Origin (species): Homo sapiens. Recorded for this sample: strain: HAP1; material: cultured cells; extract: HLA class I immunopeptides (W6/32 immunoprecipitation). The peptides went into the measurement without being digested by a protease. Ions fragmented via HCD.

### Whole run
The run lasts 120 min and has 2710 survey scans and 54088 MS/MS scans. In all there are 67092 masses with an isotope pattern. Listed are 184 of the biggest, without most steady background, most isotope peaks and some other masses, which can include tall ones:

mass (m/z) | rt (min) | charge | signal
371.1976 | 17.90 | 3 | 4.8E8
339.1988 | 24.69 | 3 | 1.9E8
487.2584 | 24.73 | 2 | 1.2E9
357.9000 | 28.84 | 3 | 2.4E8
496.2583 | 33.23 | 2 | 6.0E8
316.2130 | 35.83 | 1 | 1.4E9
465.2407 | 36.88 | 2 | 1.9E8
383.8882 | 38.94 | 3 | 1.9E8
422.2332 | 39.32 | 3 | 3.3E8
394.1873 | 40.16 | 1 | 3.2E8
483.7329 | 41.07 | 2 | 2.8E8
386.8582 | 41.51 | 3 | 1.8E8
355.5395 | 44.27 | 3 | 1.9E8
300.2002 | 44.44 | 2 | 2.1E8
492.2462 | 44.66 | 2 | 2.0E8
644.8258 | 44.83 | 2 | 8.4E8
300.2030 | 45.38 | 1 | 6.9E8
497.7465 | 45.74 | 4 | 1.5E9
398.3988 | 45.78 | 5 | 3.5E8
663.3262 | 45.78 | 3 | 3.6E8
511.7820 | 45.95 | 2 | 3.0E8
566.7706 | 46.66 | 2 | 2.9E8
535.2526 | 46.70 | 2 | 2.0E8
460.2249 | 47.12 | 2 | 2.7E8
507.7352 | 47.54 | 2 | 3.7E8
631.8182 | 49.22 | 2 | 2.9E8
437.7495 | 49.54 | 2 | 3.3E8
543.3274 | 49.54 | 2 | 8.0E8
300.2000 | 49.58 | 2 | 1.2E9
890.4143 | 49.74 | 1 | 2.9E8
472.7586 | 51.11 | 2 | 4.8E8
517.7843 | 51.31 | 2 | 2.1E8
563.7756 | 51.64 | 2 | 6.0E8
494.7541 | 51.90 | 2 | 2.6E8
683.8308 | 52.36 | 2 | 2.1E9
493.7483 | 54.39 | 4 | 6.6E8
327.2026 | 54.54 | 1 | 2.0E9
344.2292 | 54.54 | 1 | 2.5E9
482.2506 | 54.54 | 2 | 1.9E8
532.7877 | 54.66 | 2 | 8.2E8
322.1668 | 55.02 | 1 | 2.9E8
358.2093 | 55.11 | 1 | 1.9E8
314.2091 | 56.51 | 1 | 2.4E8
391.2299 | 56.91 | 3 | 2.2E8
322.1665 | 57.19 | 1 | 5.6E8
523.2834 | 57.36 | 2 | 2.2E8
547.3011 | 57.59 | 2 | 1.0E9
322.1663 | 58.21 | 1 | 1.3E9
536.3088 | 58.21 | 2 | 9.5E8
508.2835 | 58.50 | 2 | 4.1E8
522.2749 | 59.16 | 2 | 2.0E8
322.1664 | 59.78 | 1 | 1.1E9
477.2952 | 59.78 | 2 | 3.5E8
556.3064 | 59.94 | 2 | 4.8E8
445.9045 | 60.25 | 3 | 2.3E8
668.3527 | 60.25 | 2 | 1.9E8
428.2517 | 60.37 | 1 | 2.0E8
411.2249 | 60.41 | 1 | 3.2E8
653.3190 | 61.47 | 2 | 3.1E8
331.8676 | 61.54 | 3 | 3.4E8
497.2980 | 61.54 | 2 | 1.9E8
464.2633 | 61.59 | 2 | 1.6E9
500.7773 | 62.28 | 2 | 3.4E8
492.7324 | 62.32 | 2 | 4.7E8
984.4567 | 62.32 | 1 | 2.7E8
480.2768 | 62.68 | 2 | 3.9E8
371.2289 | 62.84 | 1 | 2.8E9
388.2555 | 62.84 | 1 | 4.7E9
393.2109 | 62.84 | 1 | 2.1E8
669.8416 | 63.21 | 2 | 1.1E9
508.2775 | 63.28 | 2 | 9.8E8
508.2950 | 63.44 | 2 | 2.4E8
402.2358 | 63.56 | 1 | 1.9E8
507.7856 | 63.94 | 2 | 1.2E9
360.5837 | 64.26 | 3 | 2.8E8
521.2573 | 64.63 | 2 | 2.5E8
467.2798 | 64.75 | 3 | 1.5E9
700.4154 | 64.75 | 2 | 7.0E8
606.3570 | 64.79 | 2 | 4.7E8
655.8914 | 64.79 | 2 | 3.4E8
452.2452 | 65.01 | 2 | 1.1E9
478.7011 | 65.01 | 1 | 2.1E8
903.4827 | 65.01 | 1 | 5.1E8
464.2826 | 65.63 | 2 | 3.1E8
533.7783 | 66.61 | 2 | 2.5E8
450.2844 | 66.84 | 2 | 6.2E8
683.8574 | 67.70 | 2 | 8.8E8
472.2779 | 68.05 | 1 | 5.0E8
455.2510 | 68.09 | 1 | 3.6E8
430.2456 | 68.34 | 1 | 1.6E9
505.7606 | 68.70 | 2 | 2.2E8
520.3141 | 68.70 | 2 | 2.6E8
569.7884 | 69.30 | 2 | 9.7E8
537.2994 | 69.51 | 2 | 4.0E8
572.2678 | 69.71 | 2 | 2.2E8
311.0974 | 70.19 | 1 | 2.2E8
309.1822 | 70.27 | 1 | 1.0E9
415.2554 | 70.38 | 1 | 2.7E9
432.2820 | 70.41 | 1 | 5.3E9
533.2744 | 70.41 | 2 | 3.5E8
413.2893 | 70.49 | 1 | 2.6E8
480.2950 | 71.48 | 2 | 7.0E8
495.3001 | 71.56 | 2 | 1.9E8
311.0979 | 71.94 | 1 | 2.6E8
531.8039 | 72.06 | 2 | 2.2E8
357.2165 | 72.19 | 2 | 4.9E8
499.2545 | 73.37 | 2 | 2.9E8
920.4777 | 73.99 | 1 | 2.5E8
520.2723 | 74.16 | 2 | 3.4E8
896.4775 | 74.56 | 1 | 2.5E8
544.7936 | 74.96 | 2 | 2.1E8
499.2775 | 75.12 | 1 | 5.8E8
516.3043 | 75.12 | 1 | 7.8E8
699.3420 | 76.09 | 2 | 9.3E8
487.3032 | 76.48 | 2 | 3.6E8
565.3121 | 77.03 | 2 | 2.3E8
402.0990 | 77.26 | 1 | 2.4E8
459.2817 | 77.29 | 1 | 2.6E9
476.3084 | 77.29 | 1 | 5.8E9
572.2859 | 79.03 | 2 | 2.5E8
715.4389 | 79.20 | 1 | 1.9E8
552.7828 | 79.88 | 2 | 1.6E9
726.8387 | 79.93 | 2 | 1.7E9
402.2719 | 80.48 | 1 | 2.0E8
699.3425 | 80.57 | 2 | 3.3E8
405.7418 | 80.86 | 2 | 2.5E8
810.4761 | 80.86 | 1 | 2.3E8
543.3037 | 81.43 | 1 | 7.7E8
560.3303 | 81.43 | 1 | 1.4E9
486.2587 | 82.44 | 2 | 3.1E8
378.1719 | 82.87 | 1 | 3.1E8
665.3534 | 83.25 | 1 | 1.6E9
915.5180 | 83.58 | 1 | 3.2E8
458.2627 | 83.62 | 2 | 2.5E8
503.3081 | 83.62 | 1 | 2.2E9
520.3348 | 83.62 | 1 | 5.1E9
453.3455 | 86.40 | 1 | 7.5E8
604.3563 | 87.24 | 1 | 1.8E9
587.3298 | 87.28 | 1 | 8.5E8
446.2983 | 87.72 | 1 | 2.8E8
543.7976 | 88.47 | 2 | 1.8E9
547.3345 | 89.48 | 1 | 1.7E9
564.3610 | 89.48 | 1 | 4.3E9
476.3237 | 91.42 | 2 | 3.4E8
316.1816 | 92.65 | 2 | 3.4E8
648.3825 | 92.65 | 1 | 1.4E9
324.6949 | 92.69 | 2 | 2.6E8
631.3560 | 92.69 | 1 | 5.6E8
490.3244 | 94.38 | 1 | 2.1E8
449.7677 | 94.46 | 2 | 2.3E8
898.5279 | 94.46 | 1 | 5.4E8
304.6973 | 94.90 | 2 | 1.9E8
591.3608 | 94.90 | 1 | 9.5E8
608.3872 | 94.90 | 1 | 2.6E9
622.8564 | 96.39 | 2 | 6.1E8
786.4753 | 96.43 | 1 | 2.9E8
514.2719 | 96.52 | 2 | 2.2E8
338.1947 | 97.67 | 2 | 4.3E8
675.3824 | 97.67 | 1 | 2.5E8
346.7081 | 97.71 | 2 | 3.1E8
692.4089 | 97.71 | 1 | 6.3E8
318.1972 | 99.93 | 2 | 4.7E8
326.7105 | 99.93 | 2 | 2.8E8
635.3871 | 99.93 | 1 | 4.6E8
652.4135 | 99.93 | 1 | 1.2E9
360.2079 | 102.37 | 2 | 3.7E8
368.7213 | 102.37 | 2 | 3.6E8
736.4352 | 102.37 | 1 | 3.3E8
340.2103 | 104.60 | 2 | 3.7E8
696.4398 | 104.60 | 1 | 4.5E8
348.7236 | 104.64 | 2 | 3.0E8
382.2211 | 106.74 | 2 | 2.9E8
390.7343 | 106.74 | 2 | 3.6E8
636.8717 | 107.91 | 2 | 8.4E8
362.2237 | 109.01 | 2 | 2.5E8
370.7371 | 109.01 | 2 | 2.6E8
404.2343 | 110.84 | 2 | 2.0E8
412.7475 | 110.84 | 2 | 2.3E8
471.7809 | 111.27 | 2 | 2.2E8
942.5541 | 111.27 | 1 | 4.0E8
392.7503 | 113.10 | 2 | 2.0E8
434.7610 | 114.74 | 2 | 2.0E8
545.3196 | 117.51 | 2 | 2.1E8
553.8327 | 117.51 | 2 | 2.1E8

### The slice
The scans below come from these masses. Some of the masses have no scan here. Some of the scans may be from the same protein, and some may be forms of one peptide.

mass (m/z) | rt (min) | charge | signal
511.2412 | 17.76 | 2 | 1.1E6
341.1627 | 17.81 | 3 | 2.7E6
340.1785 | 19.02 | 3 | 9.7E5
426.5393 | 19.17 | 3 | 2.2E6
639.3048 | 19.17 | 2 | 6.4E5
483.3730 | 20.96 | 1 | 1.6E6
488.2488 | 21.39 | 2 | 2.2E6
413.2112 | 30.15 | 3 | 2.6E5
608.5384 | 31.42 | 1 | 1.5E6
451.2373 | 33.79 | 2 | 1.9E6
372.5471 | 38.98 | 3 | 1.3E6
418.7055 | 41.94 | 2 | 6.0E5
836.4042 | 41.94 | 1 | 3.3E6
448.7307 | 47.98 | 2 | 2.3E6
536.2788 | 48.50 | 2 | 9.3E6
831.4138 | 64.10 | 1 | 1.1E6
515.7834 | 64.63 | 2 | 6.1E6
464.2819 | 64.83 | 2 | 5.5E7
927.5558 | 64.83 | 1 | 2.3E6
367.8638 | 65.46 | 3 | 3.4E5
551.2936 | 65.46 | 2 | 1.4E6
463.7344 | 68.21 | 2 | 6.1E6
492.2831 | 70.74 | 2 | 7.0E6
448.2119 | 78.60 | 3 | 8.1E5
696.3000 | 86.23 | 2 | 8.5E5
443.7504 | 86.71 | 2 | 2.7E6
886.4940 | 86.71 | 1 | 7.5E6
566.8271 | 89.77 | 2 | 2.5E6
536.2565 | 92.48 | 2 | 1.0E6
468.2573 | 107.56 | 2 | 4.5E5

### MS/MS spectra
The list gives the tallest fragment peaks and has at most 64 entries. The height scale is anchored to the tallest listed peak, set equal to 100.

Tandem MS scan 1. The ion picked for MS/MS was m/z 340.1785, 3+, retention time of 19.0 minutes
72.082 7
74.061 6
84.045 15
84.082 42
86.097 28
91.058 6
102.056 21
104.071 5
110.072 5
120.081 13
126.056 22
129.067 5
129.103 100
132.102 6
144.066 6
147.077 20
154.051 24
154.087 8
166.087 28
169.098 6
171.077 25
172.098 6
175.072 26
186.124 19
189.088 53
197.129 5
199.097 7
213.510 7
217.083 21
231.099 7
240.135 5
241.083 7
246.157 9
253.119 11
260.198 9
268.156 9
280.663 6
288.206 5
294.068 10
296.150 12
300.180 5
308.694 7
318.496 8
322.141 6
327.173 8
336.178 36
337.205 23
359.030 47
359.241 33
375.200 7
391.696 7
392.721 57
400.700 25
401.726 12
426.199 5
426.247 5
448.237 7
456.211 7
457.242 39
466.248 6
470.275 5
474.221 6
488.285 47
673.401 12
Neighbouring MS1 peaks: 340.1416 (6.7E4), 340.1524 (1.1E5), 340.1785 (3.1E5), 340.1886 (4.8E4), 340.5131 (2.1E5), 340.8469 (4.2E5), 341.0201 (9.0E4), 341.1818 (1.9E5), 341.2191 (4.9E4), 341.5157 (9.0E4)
Matched peaks:
- y1, 132.102
- y2, 288.206
- y3, 359.241
- y4, 488.285
- y5^2, 308.694
- y6, 673.401
- y6^2, 337.205
- y7^2, 401.726
- y7^3, 268.156
- y8^2, 466.248
- b2, 217.083
- y4-H2O, 470.275
- y5-NH3^2, 300.180
- y7-H2O^2, 392.721
- y8-H2O^2, 457.242
- a2, 189.088
- imm(E-H2O), 84.045
- imm(K-NH3), 84.082
- imm(L/I), 86.097
- imm(E), 102.056
Candidates:
#1 SEEGKEARL	99%
Protein: Protein PML (PML, P29590)

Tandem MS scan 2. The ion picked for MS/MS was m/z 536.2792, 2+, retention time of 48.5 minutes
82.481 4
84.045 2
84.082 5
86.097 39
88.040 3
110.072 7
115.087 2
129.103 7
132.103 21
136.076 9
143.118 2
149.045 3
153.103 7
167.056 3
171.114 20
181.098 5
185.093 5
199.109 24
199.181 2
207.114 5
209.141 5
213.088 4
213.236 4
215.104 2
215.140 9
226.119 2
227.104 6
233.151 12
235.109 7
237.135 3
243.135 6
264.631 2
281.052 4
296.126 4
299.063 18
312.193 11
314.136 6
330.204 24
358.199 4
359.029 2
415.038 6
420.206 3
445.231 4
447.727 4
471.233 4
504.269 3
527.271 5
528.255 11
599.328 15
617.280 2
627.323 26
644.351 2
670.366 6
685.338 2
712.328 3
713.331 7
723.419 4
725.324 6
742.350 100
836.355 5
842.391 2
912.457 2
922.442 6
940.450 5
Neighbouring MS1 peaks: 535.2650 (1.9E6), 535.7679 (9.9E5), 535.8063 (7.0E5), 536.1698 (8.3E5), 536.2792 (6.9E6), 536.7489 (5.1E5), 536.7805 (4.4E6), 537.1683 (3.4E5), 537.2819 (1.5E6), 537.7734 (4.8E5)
Matched peaks:
- y1, 132.103
- y2, 233.151
- y3, 330.204
- y4, 445.231
- b4, 471.233
- b5, 528.255
- b5^2, 264.631
- b6, 627.323
- b7, 742.350
- b8^2, 420.206
- b9, 940.450
- y2-H2O, 215.140
- y3-H2O, 312.193
- b7-NH3, 725.324
- b9-H2O, 922.442
- a6, 599.328
- a9, 912.457
- precursor-H2O^2, 527.271
- int. PT-CO, 171.114
- int. PT-H2O, 181.098
- int. DP-CO, 185.093
- int. PT, 199.109
- int. DP, 213.088
- int. VD, 215.104
- int. DPT-H2O, 296.126
- int. DPT, 314.136
- imm(E-H2O), 84.045
- imm(L/I), 86.097
- imm(D), 88.040
Candidates:
#1 RENAGVDPTL	99%
Protein: G-patch domain and KOW motifs-containing protein (GPKOW, Q92917)

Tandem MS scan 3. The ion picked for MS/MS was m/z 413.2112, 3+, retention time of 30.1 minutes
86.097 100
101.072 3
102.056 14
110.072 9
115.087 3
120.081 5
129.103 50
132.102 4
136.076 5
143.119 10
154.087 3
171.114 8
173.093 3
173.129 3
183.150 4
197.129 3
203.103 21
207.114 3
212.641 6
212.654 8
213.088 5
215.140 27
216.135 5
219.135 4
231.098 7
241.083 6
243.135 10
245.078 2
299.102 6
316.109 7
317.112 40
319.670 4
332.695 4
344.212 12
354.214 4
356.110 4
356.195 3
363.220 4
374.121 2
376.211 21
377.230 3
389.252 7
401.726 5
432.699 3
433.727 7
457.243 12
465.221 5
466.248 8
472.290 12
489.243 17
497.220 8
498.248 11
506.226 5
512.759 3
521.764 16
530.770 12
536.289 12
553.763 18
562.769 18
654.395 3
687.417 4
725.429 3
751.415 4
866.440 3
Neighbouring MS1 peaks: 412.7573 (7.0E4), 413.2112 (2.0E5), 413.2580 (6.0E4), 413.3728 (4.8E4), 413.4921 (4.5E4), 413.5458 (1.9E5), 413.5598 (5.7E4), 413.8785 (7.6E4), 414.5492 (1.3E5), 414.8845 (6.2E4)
Matched peaks:
- y1, 132.102
- y3, 389.252
- y4, 536.289
- y5^2, 332.695
- y6, 751.415
- y6^2, 376.211
- y7, 866.440
- y7^2, 433.727
- y8^2, 498.248
- y9^2, 562.769
- b2, 243.135
- b9^2, 553.763
- y4-CH4SO, 472.290
- y6-CH4SO, 687.417
- y6-CH4SO^2, 344.212
- y7-CH4SO^2, 401.726
- y8-CH4SO^2, 466.248
- y8-H2O^2, 489.243
- y9-CH4SO^2, 530.770
- a2, 215.140
- int. SK, 216.135
- int. ED, 245.078
- int. EED-H2O, 356.110
- int. EED, 374.121
- imm(L/I), 86.097
- imm(E), 102.056
Candidates:
#1 LEEDSKM[Oxidation]TRL	99%
Protein: Dynein axonemal assembly factor 5 (DNAAF5, Q86Y56)

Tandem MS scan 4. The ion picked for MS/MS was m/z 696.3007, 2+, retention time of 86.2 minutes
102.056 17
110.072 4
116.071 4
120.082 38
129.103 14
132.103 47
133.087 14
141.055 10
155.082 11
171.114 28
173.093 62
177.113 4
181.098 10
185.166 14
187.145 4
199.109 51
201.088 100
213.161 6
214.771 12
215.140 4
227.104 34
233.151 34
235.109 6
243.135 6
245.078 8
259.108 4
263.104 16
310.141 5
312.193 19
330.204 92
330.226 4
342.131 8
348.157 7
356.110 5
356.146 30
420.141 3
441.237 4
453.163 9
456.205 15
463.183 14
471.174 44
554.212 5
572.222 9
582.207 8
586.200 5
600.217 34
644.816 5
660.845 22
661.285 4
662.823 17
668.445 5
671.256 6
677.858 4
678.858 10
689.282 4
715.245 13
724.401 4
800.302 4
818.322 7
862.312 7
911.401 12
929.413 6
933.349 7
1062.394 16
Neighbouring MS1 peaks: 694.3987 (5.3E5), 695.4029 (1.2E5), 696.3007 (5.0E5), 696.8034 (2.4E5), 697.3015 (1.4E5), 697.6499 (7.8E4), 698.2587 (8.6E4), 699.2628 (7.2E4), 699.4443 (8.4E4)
Matched peaks:
- y1, 132.103
- y2, 233.151
- y3, 330.204
- y8, 929.413
- b2, 201.088
- b3, 348.157
- b4, 463.183
- b6, 689.282
- b7, 818.322
- b8, 933.349
- b9, 1062.394
- y2-H2O, 215.140
- y3-H2O, 312.193
- y4-H2O, 441.237
- y8-H2O, 911.401
- a2, 173.093
- a6, 661.285
- int. PT-CO, 171.114
- int. PT-H2O, 181.098
- int. PT, 199.109
- int. PE, 227.104
- int. FD-CO, 235.109
- int. ED, 245.078
- int. FD, 263.104
- int. DPE, 342.131
- int. PEE, 356.146
- int. DPEE, 471.174
- int. PEEDE, 600.217
- imm(E), 102.056
- imm(F), 120.082
Candidates:
#1 AEFDPEEDEPTL	99%
Protein: Serine/threonine-protein phosphatase 2A 56 kDa regulatory subunit delta isoform (PPP2R5D, Q14738) (or a close relative)

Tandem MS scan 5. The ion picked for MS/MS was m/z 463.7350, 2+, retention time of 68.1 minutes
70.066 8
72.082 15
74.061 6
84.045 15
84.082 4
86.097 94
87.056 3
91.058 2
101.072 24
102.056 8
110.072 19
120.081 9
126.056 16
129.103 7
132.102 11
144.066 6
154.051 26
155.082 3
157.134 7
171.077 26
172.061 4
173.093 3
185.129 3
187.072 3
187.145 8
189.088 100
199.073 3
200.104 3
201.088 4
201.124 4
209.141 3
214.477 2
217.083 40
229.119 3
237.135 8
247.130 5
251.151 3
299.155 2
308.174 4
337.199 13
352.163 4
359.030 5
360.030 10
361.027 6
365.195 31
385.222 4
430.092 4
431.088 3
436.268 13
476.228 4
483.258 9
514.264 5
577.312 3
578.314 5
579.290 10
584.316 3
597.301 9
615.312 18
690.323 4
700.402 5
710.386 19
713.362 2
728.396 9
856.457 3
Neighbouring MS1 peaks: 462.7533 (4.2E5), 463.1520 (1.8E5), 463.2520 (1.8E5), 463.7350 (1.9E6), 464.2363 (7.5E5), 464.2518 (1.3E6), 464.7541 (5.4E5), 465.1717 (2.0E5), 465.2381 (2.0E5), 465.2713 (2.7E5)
Matched peaks:
- y1, 132.102
- y2, 247.130
- y4, 483.258
- y7, 710.386
- b2, 217.083
- y2-H2O, 229.119
- b2-H2O, 199.073
- a2, 189.088
- int. EG, 187.072
- int. HV-CO, 209.141
- int. HV, 237.135
- int. LH, 251.151
- int. GLH, 308.174
- int. HVD, 352.163
- int. GGLH, 365.195
- imm(V), 72.082
- imm(E-H2O), 84.045
- imm(L/I), 86.097
- imm(E), 102.056
- imm(H), 110.072
Candidates:
#1 SEGGLHVDL	99%
Protein: Eukaryotic translation initiation factor 3 subunit M (EIF3M, Q7L2H7)

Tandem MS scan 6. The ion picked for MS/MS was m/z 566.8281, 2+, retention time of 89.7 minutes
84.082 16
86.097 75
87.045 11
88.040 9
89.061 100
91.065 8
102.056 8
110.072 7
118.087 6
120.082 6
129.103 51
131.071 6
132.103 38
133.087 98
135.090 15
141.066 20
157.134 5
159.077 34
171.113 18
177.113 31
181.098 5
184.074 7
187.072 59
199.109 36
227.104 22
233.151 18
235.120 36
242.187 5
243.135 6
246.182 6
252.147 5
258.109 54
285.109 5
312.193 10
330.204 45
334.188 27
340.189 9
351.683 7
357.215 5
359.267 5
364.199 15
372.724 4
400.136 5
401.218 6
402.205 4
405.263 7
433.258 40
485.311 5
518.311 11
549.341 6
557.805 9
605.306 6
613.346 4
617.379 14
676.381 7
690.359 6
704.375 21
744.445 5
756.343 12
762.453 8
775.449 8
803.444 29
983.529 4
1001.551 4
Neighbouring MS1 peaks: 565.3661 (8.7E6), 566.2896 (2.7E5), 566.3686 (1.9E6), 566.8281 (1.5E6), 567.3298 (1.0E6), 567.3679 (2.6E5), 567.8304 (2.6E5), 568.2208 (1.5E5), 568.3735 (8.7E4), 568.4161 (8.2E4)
Matched peaks:
- y1, 132.103
- y2, 233.151
- y3, 330.204
- y7, 762.453
- b2, 187.072
- b3, 258.109
- b6, 605.306
- b7, 704.375
- b8, 803.444
- b10, 1001.551
- y3-H2O, 312.193
- y7-H2O, 744.445
- y7-H2O^2, 372.724
- b10-H2O, 983.529
- a2, 159.077
- a7, 676.381
- a8, 775.449
- int. PHV, 334.188
- int. PHVV, 433.258
- imm(L/I), 86.097
- imm(E), 102.056
- imm(H), 110.072
Candidates:
#1 GEALPHVVPTL	90%
Protein: Dynein axonemal assembly factor 5 (DNAAF5, Q86Y56)

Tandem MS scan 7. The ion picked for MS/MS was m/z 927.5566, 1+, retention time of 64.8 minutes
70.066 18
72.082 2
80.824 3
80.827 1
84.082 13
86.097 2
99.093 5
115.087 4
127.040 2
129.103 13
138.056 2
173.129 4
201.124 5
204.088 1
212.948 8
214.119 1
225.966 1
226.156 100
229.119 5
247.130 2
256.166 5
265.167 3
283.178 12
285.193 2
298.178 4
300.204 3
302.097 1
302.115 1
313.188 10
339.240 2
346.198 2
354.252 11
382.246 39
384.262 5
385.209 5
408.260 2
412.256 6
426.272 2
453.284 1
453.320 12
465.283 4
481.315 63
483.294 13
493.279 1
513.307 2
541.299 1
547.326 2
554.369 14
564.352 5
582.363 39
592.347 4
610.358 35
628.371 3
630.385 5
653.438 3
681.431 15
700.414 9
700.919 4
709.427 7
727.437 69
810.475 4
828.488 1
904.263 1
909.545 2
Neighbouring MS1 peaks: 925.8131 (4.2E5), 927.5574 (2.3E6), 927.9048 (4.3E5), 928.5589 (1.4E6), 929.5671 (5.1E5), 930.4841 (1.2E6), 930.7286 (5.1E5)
Matched peaks:
- y2, 247.130
- y3, 346.198
- y6, 630.385
- y7, 727.437
- b2, 201.124
- b3, 298.178
- b4, 426.272
- b5, 483.294
- b6, 582.363
- b7, 681.431
- b8, 810.475
- y2-H2O, 229.119
- y7-H2O, 709.427
- b4-H2O, 408.260
- b5-H2O, 465.283
- b6-H2O, 564.352
- a2, 173.129
- a6, 554.369
- a7, 653.438
- precursor-H2O, 909.545
- int. GVV, 256.166
- int. PKG, 283.178
- int. KGV, 285.193
- int. LPK, 339.240
- int. PKGV, 382.246
- int. KGVV, 384.262
- int. GVVE, 385.209
- int. PKGVV, 481.315
- int. PKGVVE, 610.358
- imm(P), 70.066
- imm(V), 72.082
- imm(K-NH3), 84.082
- imm(L/I), 86.097
Candidates:
#1 SLPKGVVEV	99%
Protein: Serpin H1 (SERPINH1, P50454)

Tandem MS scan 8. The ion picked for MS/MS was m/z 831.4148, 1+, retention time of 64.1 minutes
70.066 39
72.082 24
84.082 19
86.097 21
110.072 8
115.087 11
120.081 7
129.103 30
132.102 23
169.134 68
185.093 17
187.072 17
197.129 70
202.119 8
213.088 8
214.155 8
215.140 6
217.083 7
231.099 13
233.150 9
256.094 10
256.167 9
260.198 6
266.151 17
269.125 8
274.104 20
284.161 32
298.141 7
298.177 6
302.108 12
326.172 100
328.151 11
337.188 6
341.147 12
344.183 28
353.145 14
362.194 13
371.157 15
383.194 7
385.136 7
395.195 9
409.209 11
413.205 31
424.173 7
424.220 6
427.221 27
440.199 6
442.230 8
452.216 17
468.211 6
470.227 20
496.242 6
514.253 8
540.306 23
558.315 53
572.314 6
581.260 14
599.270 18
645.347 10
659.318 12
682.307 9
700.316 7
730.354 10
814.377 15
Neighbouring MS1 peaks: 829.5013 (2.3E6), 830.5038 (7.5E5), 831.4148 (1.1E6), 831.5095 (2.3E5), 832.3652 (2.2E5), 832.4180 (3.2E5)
Matched peaks:
- y1, 132.102
- y2, 233.150
- y3, 362.194
- y5, 558.315
- y6, 645.347
- b2, 187.072
- b3, 274.104
- b4, 371.157
- b5, 470.227
- b6, 599.270
- b7, 700.316
- y2-H2O, 215.140
- y3-H2O, 344.183
- y5-H2O, 540.306
- b4-H2O, 353.145
- b5-H2O, 452.216
- b6-H2O, 581.260
- b7-H2O, 682.307
- a5, 442.230
- int. SPV-H2O, 266.151
- int. SPV, 284.161
- int. PVE, 326.172
- int. ESPV, 413.205
- int. PVET, 427.221
- imm(P), 70.066
- imm(V), 72.082
- imm(L/I), 86.097
Candidates:
#1 GESPVETL	99%
Protein: SANT and BTB domain regulator of class switch recombination (SANBR, Q6NSI8)

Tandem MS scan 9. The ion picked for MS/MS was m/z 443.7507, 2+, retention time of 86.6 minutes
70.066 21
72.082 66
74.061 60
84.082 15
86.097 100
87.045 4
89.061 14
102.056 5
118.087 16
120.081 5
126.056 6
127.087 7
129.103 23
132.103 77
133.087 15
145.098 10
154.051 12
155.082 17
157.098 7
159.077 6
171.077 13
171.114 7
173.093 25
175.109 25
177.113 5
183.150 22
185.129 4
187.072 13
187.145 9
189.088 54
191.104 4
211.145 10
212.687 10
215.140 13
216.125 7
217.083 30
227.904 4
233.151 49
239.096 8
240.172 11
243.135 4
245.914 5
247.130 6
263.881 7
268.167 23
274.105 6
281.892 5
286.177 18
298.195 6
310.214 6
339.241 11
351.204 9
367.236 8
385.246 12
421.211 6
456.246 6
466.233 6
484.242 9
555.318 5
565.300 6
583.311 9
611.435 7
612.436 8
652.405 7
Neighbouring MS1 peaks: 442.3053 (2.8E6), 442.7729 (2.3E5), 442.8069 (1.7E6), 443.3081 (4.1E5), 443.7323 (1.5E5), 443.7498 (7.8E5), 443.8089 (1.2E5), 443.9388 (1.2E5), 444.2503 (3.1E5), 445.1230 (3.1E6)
Matched peaks:
- y1, 132.103
- y2, 233.151
- b2, 217.083
- b3, 274.105
- b5, 484.242
- b6, 583.311
- y2-H2O, 215.140
- y3-H2O, 286.177
- y4-H2O, 385.246
- y7-H2O, 652.405
- b5-H2O, 466.233
- b6-H2O, 565.300
- a2, 189.088
- a5, 456.246
- a6, 555.318
- int. GP-CO, 127.087
- int. AT-CO, 145.098
- int. GP, 155.082
- int. EG-CO, 159.077
- int. VA, 171.114
- int. AT, 173.093
- int. PI-CO, 183.150
- int. EG, 187.072
- int. PI, 211.145
- int. GPI, 268.167
- int. PIV, 310.214
- int. GPIV, 367.236
- imm(P), 70.066
- imm(V), 72.082
- imm(T), 74.061
- imm(L/I), 86.097
- imm(E), 102.056
Candidates:
#1 SEGPIVATL	99%
Protein: WD repeat-containing protein 62 (WDR62, O43379)

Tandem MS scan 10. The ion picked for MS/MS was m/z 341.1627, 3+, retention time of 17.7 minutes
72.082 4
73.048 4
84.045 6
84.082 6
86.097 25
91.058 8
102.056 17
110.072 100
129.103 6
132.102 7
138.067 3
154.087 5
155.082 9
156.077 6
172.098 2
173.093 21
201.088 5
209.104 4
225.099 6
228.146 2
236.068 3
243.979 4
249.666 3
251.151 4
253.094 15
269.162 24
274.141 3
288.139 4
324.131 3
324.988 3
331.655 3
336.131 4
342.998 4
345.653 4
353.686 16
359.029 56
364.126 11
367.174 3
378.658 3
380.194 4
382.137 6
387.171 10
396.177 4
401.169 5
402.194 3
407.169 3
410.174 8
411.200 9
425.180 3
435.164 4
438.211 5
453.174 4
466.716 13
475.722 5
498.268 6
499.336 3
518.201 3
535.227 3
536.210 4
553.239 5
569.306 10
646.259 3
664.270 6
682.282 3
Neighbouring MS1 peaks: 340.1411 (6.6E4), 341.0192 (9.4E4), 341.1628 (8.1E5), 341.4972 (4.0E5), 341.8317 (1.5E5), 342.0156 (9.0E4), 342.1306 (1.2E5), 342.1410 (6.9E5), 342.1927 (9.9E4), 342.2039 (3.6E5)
Matched peaks:
- y1, 132.102
- y2, 269.162
- y4, 498.268
- y5, 569.306
- y6^2, 353.686
- y7^2, 411.200
- y8^2, 475.722
- b2, 201.088
- b4, 453.174
- y2-H2O, 251.151
- y3-NH3, 380.194
- y7-H2O^2, 402.194
- y8-H2O^2, 466.716
- b4-H2O, 435.164
- a2, 173.093
- a4, 425.180
- int. HA, 209.104
- int. DH-CO, 225.099
- int. DH, 253.094
- int. DHA, 324.131
- int. EDH-H2O, 364.126
- int. TQH, 367.174
- int. EDH, 382.137
- int. HATQ, 438.211
- imm(E-H2O), 84.045
- imm(L/I), 86.097
- imm(E), 102.056
- imm(H), 110.072
Candidates:
#1 AEDHATQHL	99%
Protein: Dynein axonemal assembly factor 5 (DNAAF5, Q86Y56)

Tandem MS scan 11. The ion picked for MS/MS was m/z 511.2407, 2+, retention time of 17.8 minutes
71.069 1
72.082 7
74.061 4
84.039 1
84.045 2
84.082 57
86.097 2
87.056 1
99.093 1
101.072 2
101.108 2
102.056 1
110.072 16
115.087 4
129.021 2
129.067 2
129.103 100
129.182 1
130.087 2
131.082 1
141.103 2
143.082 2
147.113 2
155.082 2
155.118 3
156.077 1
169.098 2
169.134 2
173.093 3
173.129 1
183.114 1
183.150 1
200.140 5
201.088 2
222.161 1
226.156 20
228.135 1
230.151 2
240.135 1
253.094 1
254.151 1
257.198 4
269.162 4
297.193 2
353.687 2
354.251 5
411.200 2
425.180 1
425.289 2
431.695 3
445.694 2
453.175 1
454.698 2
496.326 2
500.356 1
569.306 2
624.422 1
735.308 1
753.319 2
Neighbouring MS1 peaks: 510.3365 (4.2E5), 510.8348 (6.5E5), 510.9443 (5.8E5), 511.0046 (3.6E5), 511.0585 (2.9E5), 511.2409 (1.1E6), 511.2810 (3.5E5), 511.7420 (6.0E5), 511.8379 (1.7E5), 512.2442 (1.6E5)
Same neutral mass as scan 10, at another charge and at about the same time. Recurring here: that scan's b2, b4, y2, y5, y6^2 and y7^2.
Matched peaks:
- y2, 269.162
- y5, 569.306
- y6^2, 353.687
- y7^2, 411.200
- b2, 201.088
- b4, 453.175
- b7, 753.319
- b8^2, 445.694
- b7-H2O, 735.308
- a2, 173.093
- a4, 425.180
- imm(T), 74.061
- imm(E-H2O), 84.045
- imm(L/I), 86.097
- imm(Q), 101.072
- imm(E), 102.056
- imm(H), 110.072
Candidates:
#1 AEDHATQHL	90%
Protein: Dynein axonemal assembly factor 5 (DNAAF5, Q86Y56)

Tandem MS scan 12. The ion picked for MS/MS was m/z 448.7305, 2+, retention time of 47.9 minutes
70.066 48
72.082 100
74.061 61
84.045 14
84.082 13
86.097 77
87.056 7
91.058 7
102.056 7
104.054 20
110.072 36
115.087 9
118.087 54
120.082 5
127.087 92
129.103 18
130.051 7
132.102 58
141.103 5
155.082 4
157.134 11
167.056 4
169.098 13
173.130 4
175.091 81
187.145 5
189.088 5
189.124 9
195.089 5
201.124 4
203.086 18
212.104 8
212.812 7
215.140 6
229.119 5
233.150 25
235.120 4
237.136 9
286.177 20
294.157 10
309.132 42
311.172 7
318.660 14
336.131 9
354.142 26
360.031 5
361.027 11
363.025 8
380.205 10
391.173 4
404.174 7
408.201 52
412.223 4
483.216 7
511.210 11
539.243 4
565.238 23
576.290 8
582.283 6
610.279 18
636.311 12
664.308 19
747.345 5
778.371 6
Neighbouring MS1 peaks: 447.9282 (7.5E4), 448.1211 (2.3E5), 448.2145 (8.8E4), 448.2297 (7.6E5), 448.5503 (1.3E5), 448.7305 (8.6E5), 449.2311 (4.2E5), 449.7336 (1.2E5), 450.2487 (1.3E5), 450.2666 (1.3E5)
Matched peaks:
- y1, 132.102
- y2, 233.150
- b3, 354.142
- b5, 565.238
- b6, 664.308
- y2-H2O, 215.140
- b3-H2O, 336.131
- b7-H2O, 747.345
- a2, 189.088
- a6, 636.311
- int. PNV, 311.172
- int. PNVT, 412.223
- imm(P), 70.066
- imm(V), 72.082
- imm(T), 74.061
- imm(E-H2O), 84.045
- imm(L/I), 86.097
- imm(N), 87.056
- imm(E), 102.056
- imm(H), 110.072
Candidates:
#1 SEHPNVTL	80%
Protein: DNA dC->dU-editing enzyme APOBEC-3B (APOBEC3B, Q9UH17), if the peptide is right

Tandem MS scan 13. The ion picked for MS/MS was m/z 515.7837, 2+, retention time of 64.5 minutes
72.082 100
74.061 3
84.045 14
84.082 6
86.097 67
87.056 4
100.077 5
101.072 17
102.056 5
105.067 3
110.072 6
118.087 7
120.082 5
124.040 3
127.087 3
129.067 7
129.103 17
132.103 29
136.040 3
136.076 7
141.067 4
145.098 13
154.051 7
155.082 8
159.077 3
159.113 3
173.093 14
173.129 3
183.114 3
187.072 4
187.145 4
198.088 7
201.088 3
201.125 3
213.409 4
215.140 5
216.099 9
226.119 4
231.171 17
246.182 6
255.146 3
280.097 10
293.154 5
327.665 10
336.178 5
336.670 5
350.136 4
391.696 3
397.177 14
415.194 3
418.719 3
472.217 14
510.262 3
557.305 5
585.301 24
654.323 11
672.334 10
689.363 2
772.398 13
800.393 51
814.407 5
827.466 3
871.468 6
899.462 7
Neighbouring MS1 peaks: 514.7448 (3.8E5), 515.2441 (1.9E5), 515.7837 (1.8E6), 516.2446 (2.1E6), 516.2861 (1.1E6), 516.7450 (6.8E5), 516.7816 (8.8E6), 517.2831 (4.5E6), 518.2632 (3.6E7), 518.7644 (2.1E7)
Matched peaks:
- y1, 132.103
- y2, 231.171
- b3, 415.194
- b4, 472.217
- b5, 585.301
- b5^2, 293.154
- b6, 672.334
- b6^2, 336.670
- b7, 800.393
- b8, 899.462
- b6-H2O, 654.323
- b6-H2O^2, 327.665
- b7-H2O^2, 391.696
- a5, 557.305
- a7, 772.398
- a8, 871.468
- int. EG-CO, 159.077
- int. LS-CO, 173.129
- int. LS-H2O, 183.114
- int. EG, 187.072
- int. SQ-H2O, 198.088
- int. LS, 201.125
- int. SQ, 216.099
- imm(V), 72.082
- imm(E-H2O), 84.045
- imm(L/I), 86.097
- imm(Q), 101.072
- imm(E), 102.056
Candidates:
#1 REEGLSQVL	99%
Protein: Protein angel homolog 1 (ANGEL1, Q9UNK9)

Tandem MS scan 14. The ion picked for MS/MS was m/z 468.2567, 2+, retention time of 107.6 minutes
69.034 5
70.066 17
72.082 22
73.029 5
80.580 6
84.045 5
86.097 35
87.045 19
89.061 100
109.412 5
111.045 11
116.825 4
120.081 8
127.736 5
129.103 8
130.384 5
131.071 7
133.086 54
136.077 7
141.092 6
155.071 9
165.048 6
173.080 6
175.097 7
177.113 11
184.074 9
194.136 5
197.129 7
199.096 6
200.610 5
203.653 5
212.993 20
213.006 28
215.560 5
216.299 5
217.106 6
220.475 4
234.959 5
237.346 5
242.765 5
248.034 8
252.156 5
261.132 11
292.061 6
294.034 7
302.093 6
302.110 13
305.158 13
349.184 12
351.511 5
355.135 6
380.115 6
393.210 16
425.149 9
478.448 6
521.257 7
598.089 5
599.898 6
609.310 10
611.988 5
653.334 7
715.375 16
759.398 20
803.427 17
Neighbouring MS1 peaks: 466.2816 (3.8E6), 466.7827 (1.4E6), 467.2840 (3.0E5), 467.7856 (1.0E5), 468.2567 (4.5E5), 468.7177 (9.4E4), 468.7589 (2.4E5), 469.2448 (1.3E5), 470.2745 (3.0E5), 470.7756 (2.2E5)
Matched peaks: none
Candidates: no peptide assigned

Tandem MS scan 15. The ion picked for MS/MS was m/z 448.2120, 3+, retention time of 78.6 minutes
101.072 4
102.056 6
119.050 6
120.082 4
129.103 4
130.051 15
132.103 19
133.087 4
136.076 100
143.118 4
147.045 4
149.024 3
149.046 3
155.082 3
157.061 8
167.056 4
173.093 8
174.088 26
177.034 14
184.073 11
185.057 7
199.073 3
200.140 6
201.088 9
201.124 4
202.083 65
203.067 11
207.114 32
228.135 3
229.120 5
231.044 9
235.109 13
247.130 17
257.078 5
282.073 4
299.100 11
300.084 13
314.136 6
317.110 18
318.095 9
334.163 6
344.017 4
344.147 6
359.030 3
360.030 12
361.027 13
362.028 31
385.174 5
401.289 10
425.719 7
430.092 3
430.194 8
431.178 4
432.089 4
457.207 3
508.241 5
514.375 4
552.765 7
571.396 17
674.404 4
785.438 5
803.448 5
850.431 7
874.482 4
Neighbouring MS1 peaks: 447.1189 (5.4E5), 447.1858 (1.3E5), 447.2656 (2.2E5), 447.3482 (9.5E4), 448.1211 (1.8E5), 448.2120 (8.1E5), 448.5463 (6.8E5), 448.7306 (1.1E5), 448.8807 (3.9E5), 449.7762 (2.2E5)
Matched peaks: none
Candidates: unassigned

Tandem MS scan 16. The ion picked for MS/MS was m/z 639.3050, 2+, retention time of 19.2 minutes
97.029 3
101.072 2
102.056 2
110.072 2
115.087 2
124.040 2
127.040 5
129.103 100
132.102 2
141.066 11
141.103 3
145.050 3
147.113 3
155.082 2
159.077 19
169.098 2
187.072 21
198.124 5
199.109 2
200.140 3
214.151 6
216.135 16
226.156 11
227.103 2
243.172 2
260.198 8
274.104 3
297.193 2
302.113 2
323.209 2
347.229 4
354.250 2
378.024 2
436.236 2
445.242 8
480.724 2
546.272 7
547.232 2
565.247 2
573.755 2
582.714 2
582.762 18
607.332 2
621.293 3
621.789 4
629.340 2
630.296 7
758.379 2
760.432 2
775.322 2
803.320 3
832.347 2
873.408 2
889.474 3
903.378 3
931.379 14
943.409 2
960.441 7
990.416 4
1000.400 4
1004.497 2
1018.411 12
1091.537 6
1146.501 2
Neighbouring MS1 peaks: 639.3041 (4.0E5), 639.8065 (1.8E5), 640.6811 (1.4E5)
Matched peaks:
- y1, 132.102
- y2, 260.198
- y3, 347.229
- y6, 760.432
- y7, 889.474
- y7^2, 445.242
- y8, 1004.497
- y9, 1091.537
- y9^2, 546.272
- b2, 187.072
- b3, 274.104
- b7, 803.320
- b8, 931.379
- b9, 1018.411
- b10, 1146.501
- b10^2, 573.755
- y2-NH3, 243.172
- y7-H2O^2, 436.236
- b9-H2O, 1000.400
- b10-NH3^2, 565.247
- a2, 159.077
- a7, 775.322
- a8, 903.378
- a9, 990.416
- precursor-H2O^2, 630.296
- imm(Q), 101.072
- imm(E), 102.056
Candidates:
#1 GESDEREQSKL	99%
Protein: Metastasis-associated protein MTA3 (MTA3, Q9BTC8)

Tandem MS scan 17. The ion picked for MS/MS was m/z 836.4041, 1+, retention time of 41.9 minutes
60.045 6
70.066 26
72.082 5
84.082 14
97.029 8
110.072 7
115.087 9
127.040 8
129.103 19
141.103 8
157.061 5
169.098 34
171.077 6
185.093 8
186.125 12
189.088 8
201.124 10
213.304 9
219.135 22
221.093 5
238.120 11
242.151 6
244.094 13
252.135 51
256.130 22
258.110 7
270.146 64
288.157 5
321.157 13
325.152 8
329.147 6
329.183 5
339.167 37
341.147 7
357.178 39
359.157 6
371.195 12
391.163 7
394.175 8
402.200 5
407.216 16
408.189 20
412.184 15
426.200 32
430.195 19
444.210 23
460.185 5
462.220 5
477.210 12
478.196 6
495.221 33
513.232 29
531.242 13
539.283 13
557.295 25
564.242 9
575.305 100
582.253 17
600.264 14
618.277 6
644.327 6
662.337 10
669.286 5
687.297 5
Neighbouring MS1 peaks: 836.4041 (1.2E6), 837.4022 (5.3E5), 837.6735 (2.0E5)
Matched peaks:
- y2, 219.135
- y4, 407.216
- y6, 575.305
- y7, 662.337
- b4, 359.157
- b5, 430.195
- b6, 531.242
- b7, 618.277
- y2-H2O, 201.124
- y3-H2O, 288.157
- y6-H2O, 557.295
- y7-H2O, 644.327
- b4-H2O, 341.147
- b5-H2O, 412.184
- b6-H2O, 513.232
- b7-H2O, 600.264
- b8-H2O, 687.297
- a1, 60.045
- a5, 402.200
- int. SPA-H2O, 238.120
- int. PAT-H2O, 252.135
- int. SPA, 256.130
- int. PAT, 270.146
- int. SPAT, 357.178
- int. PATSS, 444.210
- imm(P), 70.066
Candidates:
#1 SSSPATSSL	99%
Protein: Histone lysine demethylase PHF8 (PHF8, Q9UPP1)

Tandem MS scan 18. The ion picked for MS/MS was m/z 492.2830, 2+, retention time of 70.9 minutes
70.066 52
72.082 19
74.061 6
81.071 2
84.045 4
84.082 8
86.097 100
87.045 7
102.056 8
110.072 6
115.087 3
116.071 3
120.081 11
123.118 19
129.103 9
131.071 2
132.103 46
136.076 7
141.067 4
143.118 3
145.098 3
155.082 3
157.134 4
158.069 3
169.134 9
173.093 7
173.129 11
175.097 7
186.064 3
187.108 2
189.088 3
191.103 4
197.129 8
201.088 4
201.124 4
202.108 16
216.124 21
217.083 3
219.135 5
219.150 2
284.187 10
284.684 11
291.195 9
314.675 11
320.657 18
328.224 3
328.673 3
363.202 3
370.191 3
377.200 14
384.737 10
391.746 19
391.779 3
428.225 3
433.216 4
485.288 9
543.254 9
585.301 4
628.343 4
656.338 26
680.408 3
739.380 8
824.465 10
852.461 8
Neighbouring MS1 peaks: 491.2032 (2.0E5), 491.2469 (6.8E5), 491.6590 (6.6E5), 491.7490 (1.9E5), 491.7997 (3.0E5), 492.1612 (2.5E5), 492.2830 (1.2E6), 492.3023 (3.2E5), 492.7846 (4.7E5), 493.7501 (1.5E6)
Matched peaks:
- y1, 132.103
- y3, 328.224
- b2, 201.088
- b4, 428.225
- b5, 543.254
- b6, 656.338
- b6^2, 328.673
- b7^2, 377.200
- b8, 852.461
- a2, 173.093
- a6, 628.343
- a8, 824.465
- int. PV-CO, 169.134
- int. PV, 197.129
- imm(P), 70.066
- imm(V), 72.082
- imm(E-H2O), 84.045
- imm(L/I), 86.097
- imm(E), 102.056
Candidates:
#1 AEARDIPVL	98%
Protein: rRNA methyltransferase 1, mitochondrial (MRM1, Q6IN84)

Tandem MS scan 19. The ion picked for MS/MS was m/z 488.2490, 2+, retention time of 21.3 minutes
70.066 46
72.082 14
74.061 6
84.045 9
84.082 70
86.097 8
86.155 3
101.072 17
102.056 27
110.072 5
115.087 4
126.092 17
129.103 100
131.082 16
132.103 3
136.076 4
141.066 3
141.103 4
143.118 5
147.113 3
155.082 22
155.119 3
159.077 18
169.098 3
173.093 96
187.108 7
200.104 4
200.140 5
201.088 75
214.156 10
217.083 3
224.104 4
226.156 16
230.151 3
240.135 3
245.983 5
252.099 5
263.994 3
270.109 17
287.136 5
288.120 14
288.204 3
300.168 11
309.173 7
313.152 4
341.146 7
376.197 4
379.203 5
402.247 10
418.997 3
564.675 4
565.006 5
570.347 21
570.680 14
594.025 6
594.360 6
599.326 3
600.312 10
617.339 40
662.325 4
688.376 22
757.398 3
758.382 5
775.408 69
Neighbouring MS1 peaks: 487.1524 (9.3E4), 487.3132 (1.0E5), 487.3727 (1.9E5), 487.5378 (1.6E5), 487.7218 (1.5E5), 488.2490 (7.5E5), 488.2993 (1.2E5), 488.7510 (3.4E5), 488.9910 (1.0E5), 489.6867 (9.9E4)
Matched peaks:
- y1, 132.103
- y2, 288.204
- y3, 402.247
- y5, 617.339
- y5^2, 309.173
- y6, 688.376
- y7, 775.408
- b2, 201.088
- b3, 288.120
- y5-H2O, 599.326
- y5-NH3, 600.312
- y5-H2O^2, 300.168
- y7-H2O, 757.398
- y7-NH3, 758.382
- y7-H2O^2, 379.203
- b3-H2O, 270.109
- b4-H2O, 341.146
- a2, 173.093
- int. SA-CO, 131.082
- int. SA-H2O, 141.066
- int. SA, 159.077
- int. AQ, 200.104
- int. ES, 217.083
- int. SAQ, 287.136
- imm(E-H2O), 84.045
- imm(L/I), 86.097
- imm(Q), 101.072
- imm(E), 102.056
Candidates:
#1 AESAQSNRL	99%
Protein: Glutamate-rich WD repeat-containing protein 1 (GRWD1, Q9BQ67)

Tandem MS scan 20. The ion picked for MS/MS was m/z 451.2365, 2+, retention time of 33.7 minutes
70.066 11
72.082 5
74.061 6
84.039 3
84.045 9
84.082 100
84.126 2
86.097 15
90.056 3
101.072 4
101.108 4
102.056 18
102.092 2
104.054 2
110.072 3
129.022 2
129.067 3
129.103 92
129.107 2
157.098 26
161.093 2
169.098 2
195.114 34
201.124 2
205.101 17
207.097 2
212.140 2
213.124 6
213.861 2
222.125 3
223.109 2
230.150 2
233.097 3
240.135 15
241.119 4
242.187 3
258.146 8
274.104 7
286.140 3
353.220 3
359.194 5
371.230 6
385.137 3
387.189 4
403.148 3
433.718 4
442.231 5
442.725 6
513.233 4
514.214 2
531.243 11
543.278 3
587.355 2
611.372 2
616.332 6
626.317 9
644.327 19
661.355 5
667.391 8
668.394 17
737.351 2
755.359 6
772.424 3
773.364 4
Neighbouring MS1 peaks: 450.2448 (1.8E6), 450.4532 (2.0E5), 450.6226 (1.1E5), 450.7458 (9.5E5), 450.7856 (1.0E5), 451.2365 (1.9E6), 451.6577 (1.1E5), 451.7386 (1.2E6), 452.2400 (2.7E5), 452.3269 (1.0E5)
Matched peaks:
- y1, 90.056
- y2, 161.093
- y6, 531.243
- y7, 644.327
- y8, 773.364
- b2, 258.146
- b3, 371.230
- y6-H2O, 513.233
- y7-H2O, 626.317
- y8-H2O, 755.359
- b2-H2O, 240.135
- b2-NH3, 241.119
- b3-H2O, 353.220
- a1, 101.108
- a2, 230.150
- precursor-H2O^2, 442.231
- precursor-NH3^2, 442.725
- imm(P), 70.066
- imm(E-H2O), 84.045
- imm(K-NH3), 84.082
- imm(L/I), 86.097
- imm(E), 102.056
Candidates:
#1 KELSPDAAA	55%
#2 KEEKEPAA	30%
#3 KETPSKDP	5%
The fragments do not clearly separate these candidates.

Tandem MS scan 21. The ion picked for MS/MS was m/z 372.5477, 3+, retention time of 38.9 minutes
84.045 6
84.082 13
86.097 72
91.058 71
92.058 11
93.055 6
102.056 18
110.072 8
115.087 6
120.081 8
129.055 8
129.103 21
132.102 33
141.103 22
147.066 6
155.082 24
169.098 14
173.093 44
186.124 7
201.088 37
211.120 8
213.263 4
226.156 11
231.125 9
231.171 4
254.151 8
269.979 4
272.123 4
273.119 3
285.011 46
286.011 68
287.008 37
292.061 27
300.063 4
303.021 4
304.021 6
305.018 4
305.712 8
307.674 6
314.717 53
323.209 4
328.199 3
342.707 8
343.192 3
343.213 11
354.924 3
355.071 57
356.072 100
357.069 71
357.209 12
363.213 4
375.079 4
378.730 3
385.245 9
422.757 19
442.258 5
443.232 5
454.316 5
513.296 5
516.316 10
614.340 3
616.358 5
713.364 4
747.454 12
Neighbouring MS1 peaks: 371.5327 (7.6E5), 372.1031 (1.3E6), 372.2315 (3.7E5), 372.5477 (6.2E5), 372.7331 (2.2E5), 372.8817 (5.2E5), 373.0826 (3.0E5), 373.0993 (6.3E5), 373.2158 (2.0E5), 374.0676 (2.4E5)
Matched peaks:
- y1, 132.102
- y2, 231.171
- y4, 385.245
- y7, 747.454
- y8^2, 422.757
- b2, 201.088
- b3, 272.123
- b9^2, 443.232
- a2, 173.093
- int. PGV, 254.151
- int. PPK, 323.209
- int. PKH, 363.213
- int. PPKHPG, 614.340
- int. PKHPGV, 616.358
- imm(E-H2O), 84.045
- imm(K-NH3), 84.082
- imm(L/I), 86.097
- imm(E), 102.056
- imm(H), 110.072
Candidates:
#1 AEAPPKHPGVL	99%
Protein: BAG family molecular chaperone regulator 3 (BAG3, O95817)

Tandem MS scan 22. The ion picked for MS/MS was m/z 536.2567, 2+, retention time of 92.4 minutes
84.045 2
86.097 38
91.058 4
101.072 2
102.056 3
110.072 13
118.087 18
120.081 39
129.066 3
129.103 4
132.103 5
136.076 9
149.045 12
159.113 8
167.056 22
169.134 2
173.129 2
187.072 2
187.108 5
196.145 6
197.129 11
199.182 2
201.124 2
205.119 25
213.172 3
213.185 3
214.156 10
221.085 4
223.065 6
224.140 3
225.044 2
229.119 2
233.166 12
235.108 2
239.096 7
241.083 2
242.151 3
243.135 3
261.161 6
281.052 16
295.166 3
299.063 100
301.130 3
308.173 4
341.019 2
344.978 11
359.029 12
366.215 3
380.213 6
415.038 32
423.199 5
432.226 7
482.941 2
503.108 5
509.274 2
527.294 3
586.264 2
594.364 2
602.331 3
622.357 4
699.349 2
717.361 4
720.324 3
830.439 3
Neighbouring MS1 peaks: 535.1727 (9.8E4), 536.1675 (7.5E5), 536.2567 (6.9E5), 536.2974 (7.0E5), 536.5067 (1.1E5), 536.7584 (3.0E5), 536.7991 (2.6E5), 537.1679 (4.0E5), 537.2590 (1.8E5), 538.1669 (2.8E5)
Matched peaks:
- y1, 118.087
- y2, 205.119
- b2, 261.161
- b6, 720.324
- y2-H2O, 187.108
- a2, 233.166
- imm(E-H2O), 84.045
- imm(L/I), 86.097
- imm(E), 102.056
- imm(F), 120.081
Candidates:
#1 FLEENSFSV	55%
Protein: Histone lysine demethylase PHF8 (PHF8, Q9UPP1), if the peptide is right

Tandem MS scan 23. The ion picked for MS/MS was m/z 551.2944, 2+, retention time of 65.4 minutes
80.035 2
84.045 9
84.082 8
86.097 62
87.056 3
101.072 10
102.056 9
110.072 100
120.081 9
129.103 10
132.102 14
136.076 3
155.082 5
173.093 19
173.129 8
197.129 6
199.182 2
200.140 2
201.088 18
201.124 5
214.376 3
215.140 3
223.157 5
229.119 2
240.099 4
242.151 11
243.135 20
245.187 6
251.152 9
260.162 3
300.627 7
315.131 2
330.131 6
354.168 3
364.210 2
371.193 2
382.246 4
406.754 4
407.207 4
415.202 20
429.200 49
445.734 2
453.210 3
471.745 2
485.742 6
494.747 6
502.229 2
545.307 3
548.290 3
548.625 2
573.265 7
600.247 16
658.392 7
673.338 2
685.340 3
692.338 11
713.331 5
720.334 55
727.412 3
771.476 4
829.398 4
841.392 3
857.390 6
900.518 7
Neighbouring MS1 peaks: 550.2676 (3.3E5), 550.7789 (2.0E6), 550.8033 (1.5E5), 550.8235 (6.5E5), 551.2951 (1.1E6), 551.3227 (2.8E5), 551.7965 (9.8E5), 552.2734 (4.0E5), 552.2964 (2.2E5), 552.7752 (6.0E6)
Matched peaks:
- y1, 132.102
- y2, 245.187
- y3, 382.246
- b4, 502.229
- b5, 573.265
- b6, 720.334
- b7, 857.390
- b7^2, 429.200
- b8^2, 485.742
- a6, 692.338
- a7, 829.398
- int. EA-CO, 173.093
- int. EA, 201.088
- int. HL-CO, 223.157
- int. HL, 251.152
- imm(E-H2O), 84.045
- imm(L/I), 86.097
- imm(E), 102.056
- imm(H), 110.072
- imm(F), 120.081
Candidates:
#1 RESEAFHLI	90%
Protein: Golgin subfamily A member 1 (GOLGA1, Q92805)

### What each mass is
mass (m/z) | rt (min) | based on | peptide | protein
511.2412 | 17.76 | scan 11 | AEDHATQHL | DNAAF5
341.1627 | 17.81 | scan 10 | AEDHATQHL | DNAAF5
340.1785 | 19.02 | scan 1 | SEEGKEARL | PML
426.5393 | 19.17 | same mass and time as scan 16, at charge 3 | GESDEREQSKL | MTA3
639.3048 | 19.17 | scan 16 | GESDEREQSKL | MTA3
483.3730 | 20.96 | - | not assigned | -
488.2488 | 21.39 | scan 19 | AESAQSNRL | GRWD1
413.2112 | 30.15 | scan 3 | LEEDSKM[Oxidation]TRL | DNAAF5
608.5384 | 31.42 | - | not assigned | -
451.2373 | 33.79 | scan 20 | KELSPDAAA (uncertain) | -
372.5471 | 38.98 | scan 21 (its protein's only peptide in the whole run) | AEAPPKHPGVL | BAG3 (rests on one peptide)
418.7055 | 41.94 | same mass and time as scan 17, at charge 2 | SSSPATSSL | PHF8
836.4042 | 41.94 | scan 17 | SSSPATSSL | PHF8
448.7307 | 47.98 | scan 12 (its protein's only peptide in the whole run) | SEHPNVTL (uncertain) | APOBEC3B, if the peptide is right (rests on one peptide)
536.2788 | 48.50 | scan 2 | RENAGVDPTL | GPKOW
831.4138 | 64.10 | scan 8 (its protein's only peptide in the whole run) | GESPVETL | SANBR (rests on one peptide)
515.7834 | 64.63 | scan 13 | REEGLSQVL | ANGEL1
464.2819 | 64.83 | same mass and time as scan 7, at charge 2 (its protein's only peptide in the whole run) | SLPKGVVEV | SERPINH1 (rests on one peptide)
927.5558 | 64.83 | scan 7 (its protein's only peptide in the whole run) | SLPKGVVEV | SERPINH1 (rests on one peptide)
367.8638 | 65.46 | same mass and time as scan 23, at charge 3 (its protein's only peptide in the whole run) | RESEAFHLI | GOLGA1 (rests on one peptide)
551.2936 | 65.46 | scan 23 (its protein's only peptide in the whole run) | RESEAFHLI | GOLGA1 (rests on one peptide)
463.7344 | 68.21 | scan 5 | SEGGLHVDL | EIF3M
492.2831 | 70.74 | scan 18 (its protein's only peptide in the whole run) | AEARDIPVL | MRM1 (rests on one peptide)
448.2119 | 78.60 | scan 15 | not assigned | -
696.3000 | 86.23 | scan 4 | AEFDPEEDEPTL | PPP2R5D (or a close relative)
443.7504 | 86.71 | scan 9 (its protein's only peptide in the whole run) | SEGPIVATL | WDR62 (rests on one peptide)
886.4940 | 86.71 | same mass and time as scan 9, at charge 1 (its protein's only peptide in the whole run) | SEGPIVATL | WDR62 (rests on one peptide)
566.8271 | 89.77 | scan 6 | GEALPHVVPTL | DNAAF5
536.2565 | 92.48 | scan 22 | FLEENSFSV (uncertain) | PHF8, if the peptide is right
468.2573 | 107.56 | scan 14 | not assigned | -

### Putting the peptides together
- Scans 3, 6, 10 and 11: 3 peptides of Dynein axonemal assembly factor 5 (DNAAF5, Q86Y56). These scans cover residues 390-398, 599-609 and 710-719 of its 855 residues.